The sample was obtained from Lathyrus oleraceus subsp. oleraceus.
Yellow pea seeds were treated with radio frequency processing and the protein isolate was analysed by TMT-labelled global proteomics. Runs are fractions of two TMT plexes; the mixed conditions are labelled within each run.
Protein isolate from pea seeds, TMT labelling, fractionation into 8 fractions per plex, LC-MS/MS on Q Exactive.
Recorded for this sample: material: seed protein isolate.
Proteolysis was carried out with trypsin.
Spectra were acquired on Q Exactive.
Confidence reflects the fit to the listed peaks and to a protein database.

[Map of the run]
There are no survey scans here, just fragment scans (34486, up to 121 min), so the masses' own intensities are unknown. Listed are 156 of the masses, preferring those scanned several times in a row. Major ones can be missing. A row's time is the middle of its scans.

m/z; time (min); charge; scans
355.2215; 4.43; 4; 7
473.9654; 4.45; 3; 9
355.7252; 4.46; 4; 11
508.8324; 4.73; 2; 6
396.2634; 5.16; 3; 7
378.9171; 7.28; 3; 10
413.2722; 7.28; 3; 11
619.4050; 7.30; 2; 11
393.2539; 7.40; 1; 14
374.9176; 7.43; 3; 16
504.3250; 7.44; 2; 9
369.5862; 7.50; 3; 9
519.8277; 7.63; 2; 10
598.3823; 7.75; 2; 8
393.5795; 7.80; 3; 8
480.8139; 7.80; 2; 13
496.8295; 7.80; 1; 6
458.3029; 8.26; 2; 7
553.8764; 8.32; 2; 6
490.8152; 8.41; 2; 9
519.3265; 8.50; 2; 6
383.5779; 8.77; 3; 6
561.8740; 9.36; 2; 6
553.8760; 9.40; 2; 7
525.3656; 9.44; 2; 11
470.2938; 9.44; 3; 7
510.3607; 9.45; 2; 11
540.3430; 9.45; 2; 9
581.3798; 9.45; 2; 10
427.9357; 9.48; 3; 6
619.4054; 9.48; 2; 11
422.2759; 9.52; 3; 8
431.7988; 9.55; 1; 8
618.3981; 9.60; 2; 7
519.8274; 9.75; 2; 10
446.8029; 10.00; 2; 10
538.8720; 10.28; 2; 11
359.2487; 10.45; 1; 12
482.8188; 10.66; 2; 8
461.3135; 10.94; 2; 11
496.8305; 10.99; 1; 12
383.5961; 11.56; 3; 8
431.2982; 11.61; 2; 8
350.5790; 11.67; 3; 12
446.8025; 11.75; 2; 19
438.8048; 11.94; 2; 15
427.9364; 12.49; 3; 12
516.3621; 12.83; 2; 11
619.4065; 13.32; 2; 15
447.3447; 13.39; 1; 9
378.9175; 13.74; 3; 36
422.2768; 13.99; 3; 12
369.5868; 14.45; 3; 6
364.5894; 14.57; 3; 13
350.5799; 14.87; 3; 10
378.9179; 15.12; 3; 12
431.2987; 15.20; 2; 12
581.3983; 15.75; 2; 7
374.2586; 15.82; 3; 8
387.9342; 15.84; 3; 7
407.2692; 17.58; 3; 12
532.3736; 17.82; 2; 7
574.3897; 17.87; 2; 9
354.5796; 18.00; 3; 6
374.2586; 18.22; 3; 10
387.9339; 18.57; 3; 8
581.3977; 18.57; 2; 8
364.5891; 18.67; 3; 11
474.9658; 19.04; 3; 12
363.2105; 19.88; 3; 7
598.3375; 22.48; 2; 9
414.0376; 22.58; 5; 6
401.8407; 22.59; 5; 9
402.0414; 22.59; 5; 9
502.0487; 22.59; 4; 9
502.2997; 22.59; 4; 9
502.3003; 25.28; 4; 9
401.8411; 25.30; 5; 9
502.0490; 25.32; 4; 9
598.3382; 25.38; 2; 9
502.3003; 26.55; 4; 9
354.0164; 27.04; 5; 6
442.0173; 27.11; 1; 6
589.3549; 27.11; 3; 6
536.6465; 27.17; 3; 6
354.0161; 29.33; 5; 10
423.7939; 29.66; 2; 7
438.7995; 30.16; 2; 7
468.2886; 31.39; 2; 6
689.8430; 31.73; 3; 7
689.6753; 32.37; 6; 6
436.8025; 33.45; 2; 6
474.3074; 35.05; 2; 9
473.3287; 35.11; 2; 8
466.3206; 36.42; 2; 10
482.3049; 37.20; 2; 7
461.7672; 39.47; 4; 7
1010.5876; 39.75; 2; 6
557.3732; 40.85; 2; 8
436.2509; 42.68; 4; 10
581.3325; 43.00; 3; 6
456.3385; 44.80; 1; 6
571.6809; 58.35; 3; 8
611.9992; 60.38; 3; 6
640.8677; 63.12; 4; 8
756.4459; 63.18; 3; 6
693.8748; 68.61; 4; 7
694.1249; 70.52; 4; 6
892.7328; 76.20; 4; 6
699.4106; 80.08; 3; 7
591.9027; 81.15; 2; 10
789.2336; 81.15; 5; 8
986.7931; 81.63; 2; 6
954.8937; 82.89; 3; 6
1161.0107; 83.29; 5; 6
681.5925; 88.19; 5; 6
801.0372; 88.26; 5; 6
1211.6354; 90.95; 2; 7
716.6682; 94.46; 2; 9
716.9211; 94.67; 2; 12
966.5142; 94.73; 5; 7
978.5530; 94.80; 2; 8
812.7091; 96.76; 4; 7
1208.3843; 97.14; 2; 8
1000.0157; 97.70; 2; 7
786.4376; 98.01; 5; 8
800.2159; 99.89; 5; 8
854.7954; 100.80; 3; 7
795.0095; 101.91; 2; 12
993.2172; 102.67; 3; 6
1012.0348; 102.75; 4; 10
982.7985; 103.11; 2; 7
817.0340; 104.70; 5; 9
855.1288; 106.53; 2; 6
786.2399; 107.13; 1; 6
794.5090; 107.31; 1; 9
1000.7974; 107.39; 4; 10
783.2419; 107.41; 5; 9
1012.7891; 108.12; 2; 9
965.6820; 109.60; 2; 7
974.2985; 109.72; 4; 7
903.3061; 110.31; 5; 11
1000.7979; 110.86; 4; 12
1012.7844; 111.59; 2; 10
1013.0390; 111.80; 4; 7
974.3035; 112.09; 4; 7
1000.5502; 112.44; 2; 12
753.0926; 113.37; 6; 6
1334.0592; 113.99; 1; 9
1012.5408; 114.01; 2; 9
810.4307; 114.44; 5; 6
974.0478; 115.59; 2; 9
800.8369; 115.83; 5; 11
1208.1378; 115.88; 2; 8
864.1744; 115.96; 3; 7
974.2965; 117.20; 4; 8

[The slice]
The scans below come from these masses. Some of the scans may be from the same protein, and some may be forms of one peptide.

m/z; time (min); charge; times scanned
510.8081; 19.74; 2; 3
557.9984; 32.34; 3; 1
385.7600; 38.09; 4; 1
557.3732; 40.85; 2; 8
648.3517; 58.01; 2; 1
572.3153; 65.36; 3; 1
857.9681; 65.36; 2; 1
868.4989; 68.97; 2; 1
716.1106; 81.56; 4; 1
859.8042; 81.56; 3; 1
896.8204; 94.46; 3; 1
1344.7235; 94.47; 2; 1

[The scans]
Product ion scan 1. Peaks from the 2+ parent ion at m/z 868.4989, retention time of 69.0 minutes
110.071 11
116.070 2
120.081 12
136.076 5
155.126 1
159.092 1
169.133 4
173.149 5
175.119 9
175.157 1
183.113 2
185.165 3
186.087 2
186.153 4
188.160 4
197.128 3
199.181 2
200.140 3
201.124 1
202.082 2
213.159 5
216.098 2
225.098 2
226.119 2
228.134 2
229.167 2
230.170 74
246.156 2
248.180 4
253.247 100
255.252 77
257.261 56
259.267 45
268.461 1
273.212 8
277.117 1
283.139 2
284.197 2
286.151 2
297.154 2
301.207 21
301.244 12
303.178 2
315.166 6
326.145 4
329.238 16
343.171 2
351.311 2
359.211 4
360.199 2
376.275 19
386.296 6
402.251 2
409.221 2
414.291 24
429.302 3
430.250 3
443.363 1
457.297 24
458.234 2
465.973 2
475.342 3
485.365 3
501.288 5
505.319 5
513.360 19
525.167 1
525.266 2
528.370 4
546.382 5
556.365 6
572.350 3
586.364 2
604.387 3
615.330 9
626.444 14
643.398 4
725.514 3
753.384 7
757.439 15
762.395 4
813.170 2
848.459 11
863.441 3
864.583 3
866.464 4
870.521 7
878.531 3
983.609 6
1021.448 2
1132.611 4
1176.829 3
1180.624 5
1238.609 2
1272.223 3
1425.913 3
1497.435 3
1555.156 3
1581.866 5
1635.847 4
Best hit: [+229.1629]-VQVSNLIC[+45.9877]VEK[+229.1629]
Reliability: 0.90
Source protein: a variant or close relative of Tr-type G domain-containing protein (KIW84_010849, A0A9D4YPZ0)
Peak identities: intact tag (230.170); a1 (301.244); b1 (329.238); y1 (376.275); a2 (429.302); b2 (457.297); y2 (505.319); a3 (528.370); b3 (556.365); y3 (604.387); b4 (643.398); y4 (753.384); b5 (757.439); y5-H2O (848.459); y5 (866.464); b6 (870.521); b7 (983.609); b8 (1132.611); y8 (1180.624)
Another precursor seems to contribute: (+229.16)-AIVIVTVNEGK(+229.16)GDFELVGQR [z=3] - y1 (175.119); y2 (303.178); y3 (360.199); b2 (414.291); b3 (513.360); y5 (572.350); b4 (626.444); b5 (725.514)

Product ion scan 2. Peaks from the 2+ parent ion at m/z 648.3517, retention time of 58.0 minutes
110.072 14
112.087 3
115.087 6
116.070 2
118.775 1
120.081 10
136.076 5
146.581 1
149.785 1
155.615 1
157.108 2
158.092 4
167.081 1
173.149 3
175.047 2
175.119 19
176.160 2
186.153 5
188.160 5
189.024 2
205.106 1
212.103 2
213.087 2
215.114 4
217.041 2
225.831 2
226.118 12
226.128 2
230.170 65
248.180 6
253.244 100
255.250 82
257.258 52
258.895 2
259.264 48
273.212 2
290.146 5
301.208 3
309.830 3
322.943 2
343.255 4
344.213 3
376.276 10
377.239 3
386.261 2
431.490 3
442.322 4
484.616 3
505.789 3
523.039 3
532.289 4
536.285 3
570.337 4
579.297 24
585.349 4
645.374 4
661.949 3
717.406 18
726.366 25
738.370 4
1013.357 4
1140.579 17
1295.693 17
Best hit: (+229.16)-FSDFPQLGR
Reliability: 0.95
Source protein: Tr-type G domain-containing protein (KIW84_010849, A0A9D4YPZ0)
Peak identities: imm(R-NH3) (112.087); imm(F) (120.081); y1-H2O (157.108); y1-NH3 (158.092); y1 (175.119); y2-NH3 (215.114); intact tag (230.170); b1 (377.239); y5 (570.337); b3 (579.297); y6 (717.406); b4 (726.366); prec (1295.693)

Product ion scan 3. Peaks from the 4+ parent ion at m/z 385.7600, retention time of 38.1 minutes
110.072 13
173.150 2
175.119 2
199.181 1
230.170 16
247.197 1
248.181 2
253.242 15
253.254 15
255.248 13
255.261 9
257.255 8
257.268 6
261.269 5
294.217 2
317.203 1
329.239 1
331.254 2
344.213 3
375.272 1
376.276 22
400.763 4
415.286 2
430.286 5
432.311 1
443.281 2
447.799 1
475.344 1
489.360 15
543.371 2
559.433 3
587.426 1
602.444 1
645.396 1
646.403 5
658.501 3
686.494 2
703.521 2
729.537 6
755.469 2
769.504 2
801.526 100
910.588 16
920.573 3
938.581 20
Best hit: (+229.16)-K(+229.16)VDHLIK(+229.16)
Reliability: 0.45
Competing matches: (+229.16)-K(+229.16)VDHLLK(+229.16) (prob. 0.45); (+229.16)-K(+229.16)VHDLLK(+229.16) (prob. 0.05)
Source protein: a variant or close relative of NAD-dependent epimerase/dehydratase domain-containing protein (KIW84_010005, A0A9D5B967)
Peak identities under the best match: imm(H) (110.072); intact tag (230.170); b1²⁺ (294.217); y1 (376.276); y2 (489.360); a1 (559.433); b1 (587.426); y3 (602.444); a2 (658.501); b2 (686.494); b3 (801.526); a4 (910.588); b4-H2O (920.573); b4 (938.581)

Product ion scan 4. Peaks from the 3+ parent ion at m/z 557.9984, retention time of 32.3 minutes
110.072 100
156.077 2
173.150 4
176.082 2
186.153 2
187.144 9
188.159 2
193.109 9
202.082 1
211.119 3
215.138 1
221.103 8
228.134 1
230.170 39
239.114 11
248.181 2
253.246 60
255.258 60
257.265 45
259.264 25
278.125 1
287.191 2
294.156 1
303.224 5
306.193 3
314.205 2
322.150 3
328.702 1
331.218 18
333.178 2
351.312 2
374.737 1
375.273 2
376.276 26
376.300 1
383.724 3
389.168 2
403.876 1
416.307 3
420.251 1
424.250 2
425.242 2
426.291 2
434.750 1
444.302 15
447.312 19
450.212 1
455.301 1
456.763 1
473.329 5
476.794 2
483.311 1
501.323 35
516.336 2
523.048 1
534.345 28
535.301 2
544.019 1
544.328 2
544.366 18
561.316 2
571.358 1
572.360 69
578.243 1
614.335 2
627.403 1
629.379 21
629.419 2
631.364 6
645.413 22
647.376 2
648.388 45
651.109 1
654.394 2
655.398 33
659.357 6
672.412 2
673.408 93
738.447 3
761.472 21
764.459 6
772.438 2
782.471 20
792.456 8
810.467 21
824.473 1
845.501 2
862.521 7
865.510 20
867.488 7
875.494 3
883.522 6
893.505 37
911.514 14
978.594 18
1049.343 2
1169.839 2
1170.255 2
Best hit: (+229.16)-TLGATHTINSAK(+229.16)
Reliability: 0.99
Source protein: Enoyl reductase (ER) domain-containing protein (KIW84_071086, A0A9D4ZVF1)
Peak identities: imm(H) (110.072); int. TI-CO (187.144); int. NS (202.082); int. TH-CO (211.119); int. TI (215.138); int. TH-H2O (221.103); int. IN (228.134); intact tag (230.170); int. TH (239.114); a1 (303.224); b1 (331.218); y1 (376.276); a2 (416.307); b2-H2O (426.291); b2 (444.302); y2 (447.312); a3 (473.329); b3-H2O (483.311); b3 (501.323); y3-H2O (516.336); y3 (534.345); a4 (544.366); b9-NH3²⁺ (561.316); b4 (572.360); y4-NH3 (631.364); a5 (645.413); y4 (648.388); b5-H2O (655.398); b5 (673.408); y5 (761.472); a6 (782.471); b6-H2O (792.456); b6 (810.467); y6-NH3 (845.501); y6 (862.521); a7 (883.522); b7-H2O (893.505); b7 (911.514)

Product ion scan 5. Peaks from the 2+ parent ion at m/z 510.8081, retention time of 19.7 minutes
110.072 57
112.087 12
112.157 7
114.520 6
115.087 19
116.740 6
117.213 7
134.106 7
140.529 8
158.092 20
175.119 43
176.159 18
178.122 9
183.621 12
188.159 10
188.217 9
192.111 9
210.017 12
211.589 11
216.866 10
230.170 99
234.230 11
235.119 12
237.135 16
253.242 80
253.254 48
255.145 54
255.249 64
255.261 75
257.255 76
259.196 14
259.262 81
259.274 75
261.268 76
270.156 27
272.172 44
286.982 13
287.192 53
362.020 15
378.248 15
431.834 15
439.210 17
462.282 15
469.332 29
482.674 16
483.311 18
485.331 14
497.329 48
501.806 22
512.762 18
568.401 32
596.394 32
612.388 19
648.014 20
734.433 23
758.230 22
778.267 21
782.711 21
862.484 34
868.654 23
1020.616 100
Best hit: unknown

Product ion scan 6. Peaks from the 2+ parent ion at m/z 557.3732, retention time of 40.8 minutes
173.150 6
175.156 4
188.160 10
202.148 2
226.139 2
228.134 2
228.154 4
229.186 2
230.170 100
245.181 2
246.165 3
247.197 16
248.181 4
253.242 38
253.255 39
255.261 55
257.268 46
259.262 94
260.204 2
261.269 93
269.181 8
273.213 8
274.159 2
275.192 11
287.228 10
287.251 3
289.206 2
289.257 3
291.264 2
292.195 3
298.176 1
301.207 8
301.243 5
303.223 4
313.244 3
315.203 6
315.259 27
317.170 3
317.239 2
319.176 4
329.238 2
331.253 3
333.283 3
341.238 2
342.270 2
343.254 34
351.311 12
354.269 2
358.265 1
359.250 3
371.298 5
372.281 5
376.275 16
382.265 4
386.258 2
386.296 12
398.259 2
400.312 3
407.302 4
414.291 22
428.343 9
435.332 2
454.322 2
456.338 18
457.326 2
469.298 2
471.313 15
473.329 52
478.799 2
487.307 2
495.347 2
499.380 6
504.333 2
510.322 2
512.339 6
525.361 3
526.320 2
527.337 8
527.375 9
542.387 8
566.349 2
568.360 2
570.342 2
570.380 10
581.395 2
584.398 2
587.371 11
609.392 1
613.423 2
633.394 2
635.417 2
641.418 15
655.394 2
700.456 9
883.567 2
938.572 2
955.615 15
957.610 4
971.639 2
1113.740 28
Best hit: (+229.16)-AILGGPK(+229.16)
Reliability: 0.75
Source protein: DUF4218 domain-containing protein (KIW84_074513, A0A9D4ZY66), if the peptide is right
Peak identities: intact tag (230.170); a1 (273.213); b1 (301.207); y1-H2O (358.265); y1-NH3 (359.250); y1 (376.275); a2 (386.296); b2 (414.291); y2 (473.329); a3 (499.380); y3-H2O (512.339); b3 (527.375); y4-NH3 (570.342); b4 (584.398); y4 (587.371); a5 (613.423); b5 (641.418); y5 (700.456); prec (1113.740)

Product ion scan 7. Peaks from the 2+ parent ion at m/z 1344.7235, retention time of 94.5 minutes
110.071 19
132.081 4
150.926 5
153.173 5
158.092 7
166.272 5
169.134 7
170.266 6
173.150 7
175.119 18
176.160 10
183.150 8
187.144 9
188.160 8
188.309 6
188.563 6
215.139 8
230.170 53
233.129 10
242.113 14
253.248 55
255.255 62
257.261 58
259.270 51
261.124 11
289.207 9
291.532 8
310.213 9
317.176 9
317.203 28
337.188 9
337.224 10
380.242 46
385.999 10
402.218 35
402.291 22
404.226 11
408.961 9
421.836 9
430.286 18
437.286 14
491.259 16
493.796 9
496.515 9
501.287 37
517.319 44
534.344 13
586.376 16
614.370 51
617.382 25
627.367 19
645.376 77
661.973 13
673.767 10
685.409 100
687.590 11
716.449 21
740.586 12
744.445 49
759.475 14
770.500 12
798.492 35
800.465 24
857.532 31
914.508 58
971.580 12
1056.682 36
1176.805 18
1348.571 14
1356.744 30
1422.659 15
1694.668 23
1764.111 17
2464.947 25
Best hit: (+229.16)-SLSQVLNM(+15.99)VDLLTDNPVLSAASR
Reliability: 0.99
Source protein: Heat shock 22 kDa protein, mitochondrial (HSP22, P46254)
Peak identities: y1-NH3 (158.092); y1 (175.119); intact tag (230.170); a1 (289.207); int. PVL (310.213); b1 (317.203); a2 (402.291); y4 (404.226); b2 (430.286); y5 (491.259); b3 (517.319); a4 (617.382); b4-H2O (627.367); b4 (645.376); a5 (716.449); b5 (744.445); y8 (800.465); b6 (857.532); y9 (914.508); b7 (971.580); y13 (1356.744)

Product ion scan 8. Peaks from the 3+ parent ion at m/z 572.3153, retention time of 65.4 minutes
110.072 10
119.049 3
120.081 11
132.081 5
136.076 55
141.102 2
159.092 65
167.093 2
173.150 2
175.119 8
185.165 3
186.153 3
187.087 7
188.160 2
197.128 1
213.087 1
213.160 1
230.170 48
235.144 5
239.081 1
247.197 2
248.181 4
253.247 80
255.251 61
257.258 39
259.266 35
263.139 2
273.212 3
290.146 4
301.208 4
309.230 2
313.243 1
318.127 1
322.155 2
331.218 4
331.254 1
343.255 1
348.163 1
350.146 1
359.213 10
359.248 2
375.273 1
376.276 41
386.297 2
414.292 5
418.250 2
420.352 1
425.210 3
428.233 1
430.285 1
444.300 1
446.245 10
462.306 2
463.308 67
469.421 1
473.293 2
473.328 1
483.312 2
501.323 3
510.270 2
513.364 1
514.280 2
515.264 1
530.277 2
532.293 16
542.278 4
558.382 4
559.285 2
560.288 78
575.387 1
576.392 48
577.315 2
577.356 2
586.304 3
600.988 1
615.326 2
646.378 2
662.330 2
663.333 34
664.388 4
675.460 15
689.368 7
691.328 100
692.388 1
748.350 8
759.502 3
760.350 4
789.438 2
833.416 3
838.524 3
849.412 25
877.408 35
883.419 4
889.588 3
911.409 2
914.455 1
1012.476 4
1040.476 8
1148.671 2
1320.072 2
Best hit: (+229.16)-ESNMWYVLSK(+229.16)
Reliability: 0.99
Source protein: NAD-dependent epimerase/dehydratase domain-containing protein (KIW84_010005, A0A9D5B967)
Peak identities: imm(Y) (136.076); imm(W) (159.092); int. VL-CO (185.165); int. VL (213.160); intact tag (230.170); int. YV-CO (235.144); int. YV (263.139); int. MW (318.127); a1 (331.218); b1 (359.213); y1-NH3 (359.248); y1 (376.276); a2 (418.250); b2-H2O (428.233); b2 (446.245); y2 (463.308); a3 (532.293); b3-H2O (542.278); y3-H2O (558.382); b3 (560.288); y3 (576.392); a4 (663.333); y4 (675.460); b4 (691.328); y5 (838.524); a5 (849.412); b5 (877.408); a6 (1012.476); b6 (1040.476)

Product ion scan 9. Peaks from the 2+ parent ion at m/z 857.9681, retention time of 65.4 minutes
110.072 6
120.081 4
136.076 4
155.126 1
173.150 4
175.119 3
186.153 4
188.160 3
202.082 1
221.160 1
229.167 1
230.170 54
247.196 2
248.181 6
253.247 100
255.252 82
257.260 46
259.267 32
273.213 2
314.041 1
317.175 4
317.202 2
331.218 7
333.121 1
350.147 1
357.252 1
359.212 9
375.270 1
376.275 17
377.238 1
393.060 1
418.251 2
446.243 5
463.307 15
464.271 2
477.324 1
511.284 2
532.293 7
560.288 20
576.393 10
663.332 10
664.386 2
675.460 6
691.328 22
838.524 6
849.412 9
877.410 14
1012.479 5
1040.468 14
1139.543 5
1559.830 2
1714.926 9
The same neutral mass as scan 8, in a different charge state and at about the same time. Shared peaks include scan 8's b4, b5, b6, y1, y2, y3, y4 and y5.
Best hit: (+229.16)-ESNMWYVLSK(+229.16)
Reliability: 0.99
Source protein: NAD-dependent epimerase/dehydratase domain-containing protein (KIW84_010005, A0A9D5B967)
Peak identities: imm(Y) (136.076); intact tag (230.170); a1 (331.218); int. SNM (333.121); b1 (359.212); y1 (376.275); a2 (418.251); b2 (446.243); y2 (463.307); a3 (532.293); b3 (560.288); y3 (576.393); a4 (663.332); y4 (675.460); b4 (691.328); y5 (838.524); a5 (849.412); b5 (877.410); a6 (1012.479); b6 (1040.468); b7 (1139.543); prec (1714.926)

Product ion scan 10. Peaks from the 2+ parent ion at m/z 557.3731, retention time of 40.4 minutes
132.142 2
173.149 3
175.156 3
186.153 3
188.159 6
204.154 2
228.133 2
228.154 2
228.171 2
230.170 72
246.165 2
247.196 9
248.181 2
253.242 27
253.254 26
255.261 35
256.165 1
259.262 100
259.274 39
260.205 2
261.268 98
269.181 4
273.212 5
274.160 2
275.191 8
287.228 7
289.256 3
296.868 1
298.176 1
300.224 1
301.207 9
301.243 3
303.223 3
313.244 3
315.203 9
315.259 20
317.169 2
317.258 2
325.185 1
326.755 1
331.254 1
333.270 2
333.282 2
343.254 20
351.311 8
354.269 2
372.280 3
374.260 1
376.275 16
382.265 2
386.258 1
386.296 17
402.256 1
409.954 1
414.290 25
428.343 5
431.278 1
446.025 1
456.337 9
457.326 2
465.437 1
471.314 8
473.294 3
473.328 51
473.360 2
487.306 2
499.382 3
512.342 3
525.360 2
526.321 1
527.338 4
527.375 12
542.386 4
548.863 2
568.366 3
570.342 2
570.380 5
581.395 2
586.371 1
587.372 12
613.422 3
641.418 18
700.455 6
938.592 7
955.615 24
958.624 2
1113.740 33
Best hit: (+229.16)-AILGGPK(+229.16)
Reliability: 0.55
Source protein: DUF4218 domain-containing protein (KIW84_074513, A0A9D4ZY66), if the peptide is right
Peak identities: int. LGG (228.133); intact tag (230.170); a1 (273.212); b1 (301.207); int. LGGP (325.185); y1 (376.275); a2 (386.296); b2 (414.290); y2 (473.328); a3 (499.382); y3-H2O (512.342); b3 (527.375); prec-NH3²⁺ (548.863); y4-NH3 (570.342); y4 (587.372); a5 (613.422); b5 (641.418); y5 (700.455); prec (1113.740)

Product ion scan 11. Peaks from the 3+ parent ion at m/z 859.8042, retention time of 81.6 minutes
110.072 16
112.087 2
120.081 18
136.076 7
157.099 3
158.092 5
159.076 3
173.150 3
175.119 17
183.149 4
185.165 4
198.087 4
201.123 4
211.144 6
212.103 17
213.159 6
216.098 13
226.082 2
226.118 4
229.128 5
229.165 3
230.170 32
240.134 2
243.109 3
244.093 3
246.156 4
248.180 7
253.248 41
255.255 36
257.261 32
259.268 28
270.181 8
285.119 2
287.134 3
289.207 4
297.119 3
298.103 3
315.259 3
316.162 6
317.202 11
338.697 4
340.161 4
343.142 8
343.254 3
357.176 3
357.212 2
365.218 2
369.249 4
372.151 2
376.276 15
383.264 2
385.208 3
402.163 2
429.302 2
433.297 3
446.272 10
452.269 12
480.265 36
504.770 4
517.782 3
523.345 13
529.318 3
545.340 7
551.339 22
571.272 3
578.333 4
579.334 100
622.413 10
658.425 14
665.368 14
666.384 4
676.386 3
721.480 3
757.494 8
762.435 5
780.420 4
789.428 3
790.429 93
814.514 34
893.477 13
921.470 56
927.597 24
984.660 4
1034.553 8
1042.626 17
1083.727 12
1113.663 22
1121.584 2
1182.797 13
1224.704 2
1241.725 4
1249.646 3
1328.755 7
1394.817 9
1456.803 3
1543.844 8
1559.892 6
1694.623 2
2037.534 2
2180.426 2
Best hit: (+229.16)-SYVPNMISGASQADIGVLVISAR
Reliability: 0.99
Source protein: Tr-type G domain-containing protein (KIW84_010849, A0A9D4YPZ0)
Peak identities: imm(R-NH3) (112.087); imm(Y) (136.076); int. GV (157.099); y1-NH3 (158.092); int. AS (159.076); y1 (175.119); int. VL-CO (185.165); int. SQ-H2O (198.087); int. IS (201.123); int. PN (212.103); int. VL (213.159); int. SQ (216.098); y2-NH3 (229.128); intact tag (230.170); y2 (246.156); int. IGV (270.181); int. ASQ (287.134); a1 (289.207); y3-NH3 (316.162); b1 (317.202); int. PNM (343.142); int. ADIG (357.176); int. GVLV (369.249); int. IGVL (383.264); int. DIGV (385.208); int. SQAD (402.163); y4 (446.272); a2 (452.269); b2 (480.265); y5 (545.340); a3 (551.339); b3 (579.334); y6 (658.425); b4 (676.386); y7 (757.494); a5 (762.435); b5 (790.429); y8 (814.514); a6 (893.477); b6 (921.470); y9 (927.597); b7 (1034.553); y10 (1042.626); y11 (1113.663); b8 (1121.584); y12-NH3 (1224.704); y12 (1241.725); b10 (1249.646); y13 (1328.755); y15 (1456.803); y16 (1543.844)

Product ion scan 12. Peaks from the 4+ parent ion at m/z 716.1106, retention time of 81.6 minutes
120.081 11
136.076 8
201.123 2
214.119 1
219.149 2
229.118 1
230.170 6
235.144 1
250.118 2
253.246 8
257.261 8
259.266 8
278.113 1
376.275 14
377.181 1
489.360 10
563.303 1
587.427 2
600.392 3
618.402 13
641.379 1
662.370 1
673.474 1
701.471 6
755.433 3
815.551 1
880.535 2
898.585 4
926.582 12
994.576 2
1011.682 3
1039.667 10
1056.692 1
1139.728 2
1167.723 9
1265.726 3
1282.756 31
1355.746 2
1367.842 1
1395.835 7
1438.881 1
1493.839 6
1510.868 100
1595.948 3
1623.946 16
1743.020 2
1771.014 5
Best hit: [+229.1629]-EGFVLTC[+45.9877]VSYPTADC[+45.9877]VIQTHK[+229.1629]
Reliability: 0.60
Source protein: Ferredoxin (KIW84_074410, A0A9D4VU09), if the peptide is right
Peak identities: imm(F) (120.081); imm(Y) (136.076); intact tag (230.170); y1 (376.275); b3 (563.303); b4 (662.370)
Another precursor seems to contribute: (+229.16)-K(+229.16)NPQLQDLDIFVNYVEIK(+229.16) [z=4] - y2 (489.360); y3 (618.402); b2 (701.471); y5 (880.535); b4 (926.582); y6 (994.576); b5 (1039.667); b6 (1167.723); b7 (1282.756); b8 (1395.835); b9 (1510.868); b10 (1623.946); b11 (1771.014)

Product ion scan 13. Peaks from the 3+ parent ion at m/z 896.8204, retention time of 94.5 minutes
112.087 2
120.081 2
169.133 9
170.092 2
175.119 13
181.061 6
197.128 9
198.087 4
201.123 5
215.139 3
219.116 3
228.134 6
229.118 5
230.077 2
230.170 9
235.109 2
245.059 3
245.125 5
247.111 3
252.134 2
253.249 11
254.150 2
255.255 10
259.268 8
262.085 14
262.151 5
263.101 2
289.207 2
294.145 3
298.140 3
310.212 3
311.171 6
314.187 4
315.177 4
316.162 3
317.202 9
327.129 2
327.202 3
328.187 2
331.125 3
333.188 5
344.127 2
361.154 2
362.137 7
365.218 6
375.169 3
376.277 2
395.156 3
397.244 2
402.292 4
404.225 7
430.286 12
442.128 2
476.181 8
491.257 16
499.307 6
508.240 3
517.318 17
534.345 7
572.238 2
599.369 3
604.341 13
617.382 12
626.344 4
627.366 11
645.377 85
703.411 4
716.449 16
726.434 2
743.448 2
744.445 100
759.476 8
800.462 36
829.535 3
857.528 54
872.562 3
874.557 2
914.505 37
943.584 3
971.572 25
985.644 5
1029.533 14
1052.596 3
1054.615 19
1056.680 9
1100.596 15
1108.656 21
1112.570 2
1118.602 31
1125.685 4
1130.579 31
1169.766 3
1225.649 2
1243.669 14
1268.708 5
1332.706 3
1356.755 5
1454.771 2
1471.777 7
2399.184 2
The same neutral mass as scan 7, in a different charge state and at about the same time. Shared peaks include that scan's b6, b7, y1, y4, y5, y8, y9 and y13.
Best hit: (+229.16)-SLSQVLNM(+15.99)VDLLTDNPVLSAASR
Reliability: 0.99
Source protein: Heat shock 22 kDa protein, mitochondrial (HSP22, P46254)
Peak identities: imm(R-NH3) (112.087); int. PV-CO (169.133); y1 (175.119); int. PV (197.128); int. LS (201.123); int. LT (215.139); int. M(+15.99)V-CO (219.116); int. QV (228.134); int. DL (229.118); int. DN (230.077); intact tag (230.170); y2-NH3 (245.125); int. M(+15.99)V (247.111); int. NM(+15.99) (262.085); y2 (262.151); a1 (289.207); int. PVL (310.212); int. NPV (311.171); y3-H2O (315.177); y3-NH3 (316.162); b1 (317.202); int. DNP (327.129); int. VLN (327.202); int. VDL (328.187); int. TDN (331.125); y3 (333.188); int. NM(+15.99)V (361.154); int. M(+15.99)VD (362.137); int. LNM(+15.99) (375.169); int. PVLS (397.244); a2 (402.292); y4 (404.225); b2 (430.286); int. NM(+15.99)VD (476.181); y5 (491.257); b3-H2O (499.307); b3 (517.318); y6 (604.341); a4 (617.382); b4-H2O (627.366); b4 (645.377); y7 (703.411); a5 (716.449); b5-H2O (726.434); b5 (744.445); y8 (800.462); a6 (829.535); b6 (857.528); y9 (914.505); b7 (971.572); y10 (1029.533); b8-CH4SO (1054.615); b8-H2O (1100.596); y11-H2O (1112.570); b8 (1118.602); y11 (1130.579); y12-H2O (1225.649); y12 (1243.669); b10-CH4SO (1268.708); b10 (1332.706); y13 (1356.755); y14 (1471.777)

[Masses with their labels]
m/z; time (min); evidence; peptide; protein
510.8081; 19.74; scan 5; unknown; -
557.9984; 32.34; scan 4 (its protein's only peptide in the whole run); (+229.16)-TLGATHTINSAK(+229.16); Enoyl reductase (ER) domain-containing protein (A0A9D4ZVF1) (rests on one peptide)
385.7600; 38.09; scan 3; (+229.16)-K(+229.16)VDHLIK(+229.16) (I or L uncertain); a variant or close relative of NAD-dependent epimerase/dehydratase domain-containing protein (A0A9D5B967)
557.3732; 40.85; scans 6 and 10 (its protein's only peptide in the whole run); (+229.16)-AILGGPK(+229.16) (uncertain); DUF4218 domain-containing protein (A0A9D4ZY66), if the peptide is right (rests on one peptide)
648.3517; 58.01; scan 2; (+229.16)-FSDFPQLGR; Tr-type G domain-containing protein (A0A9D4YPZ0)
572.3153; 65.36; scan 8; (+229.16)-ESNMWYVLSK(+229.16); NAD-dependent epimerase/dehydratase domain-containing protein (A0A9D5B967)
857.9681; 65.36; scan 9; (+229.16)-ESNMWYVLSK(+229.16); NAD-dependent epimerase/dehydratase domain-containing protein (A0A9D5B967)
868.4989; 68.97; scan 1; [+229.1629]-VQVSNLIC[+45.9877]VEK[+229.1629]; a variant or close relative of Tr-type G domain-containing protein (A0A9D4YPZ0)
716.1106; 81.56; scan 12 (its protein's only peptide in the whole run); [+229.1629]-EGFVLTC[+45.9877]VSYPTADC[+45.9877]VIQTHK[+229.1629] (uncertain); Ferredoxin (A0A9D4VU09), if the peptide is right (rests on one peptide)
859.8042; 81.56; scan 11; (+229.16)-SYVPNMISGASQADIGVLVISAR; Tr-type G domain-containing protein (A0A9D4YPZ0)
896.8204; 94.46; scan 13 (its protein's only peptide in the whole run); (+229.16)-SLSQVLNM(+15.99)VDLLTDNPVLSAASR; HSP22 (rests on one peptide)
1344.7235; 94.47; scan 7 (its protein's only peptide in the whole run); (+229.16)-SLSQVLNM(+15.99)VDLLTDNPVLSAASR; HSP22 (rests on one peptide)

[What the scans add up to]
- Scans 1, 2 and 11: 3 peptides of Tr-type G domain-containing protein (KIW84_010849, A0A9D4YPZ0) or of its close relatives.
- Scans 3, 8 and 9: 2 peptides of NAD-dependent epimerase/dehydratase domain-containing protein (KIW84_010005, A0A9D5B967) or of its close relatives.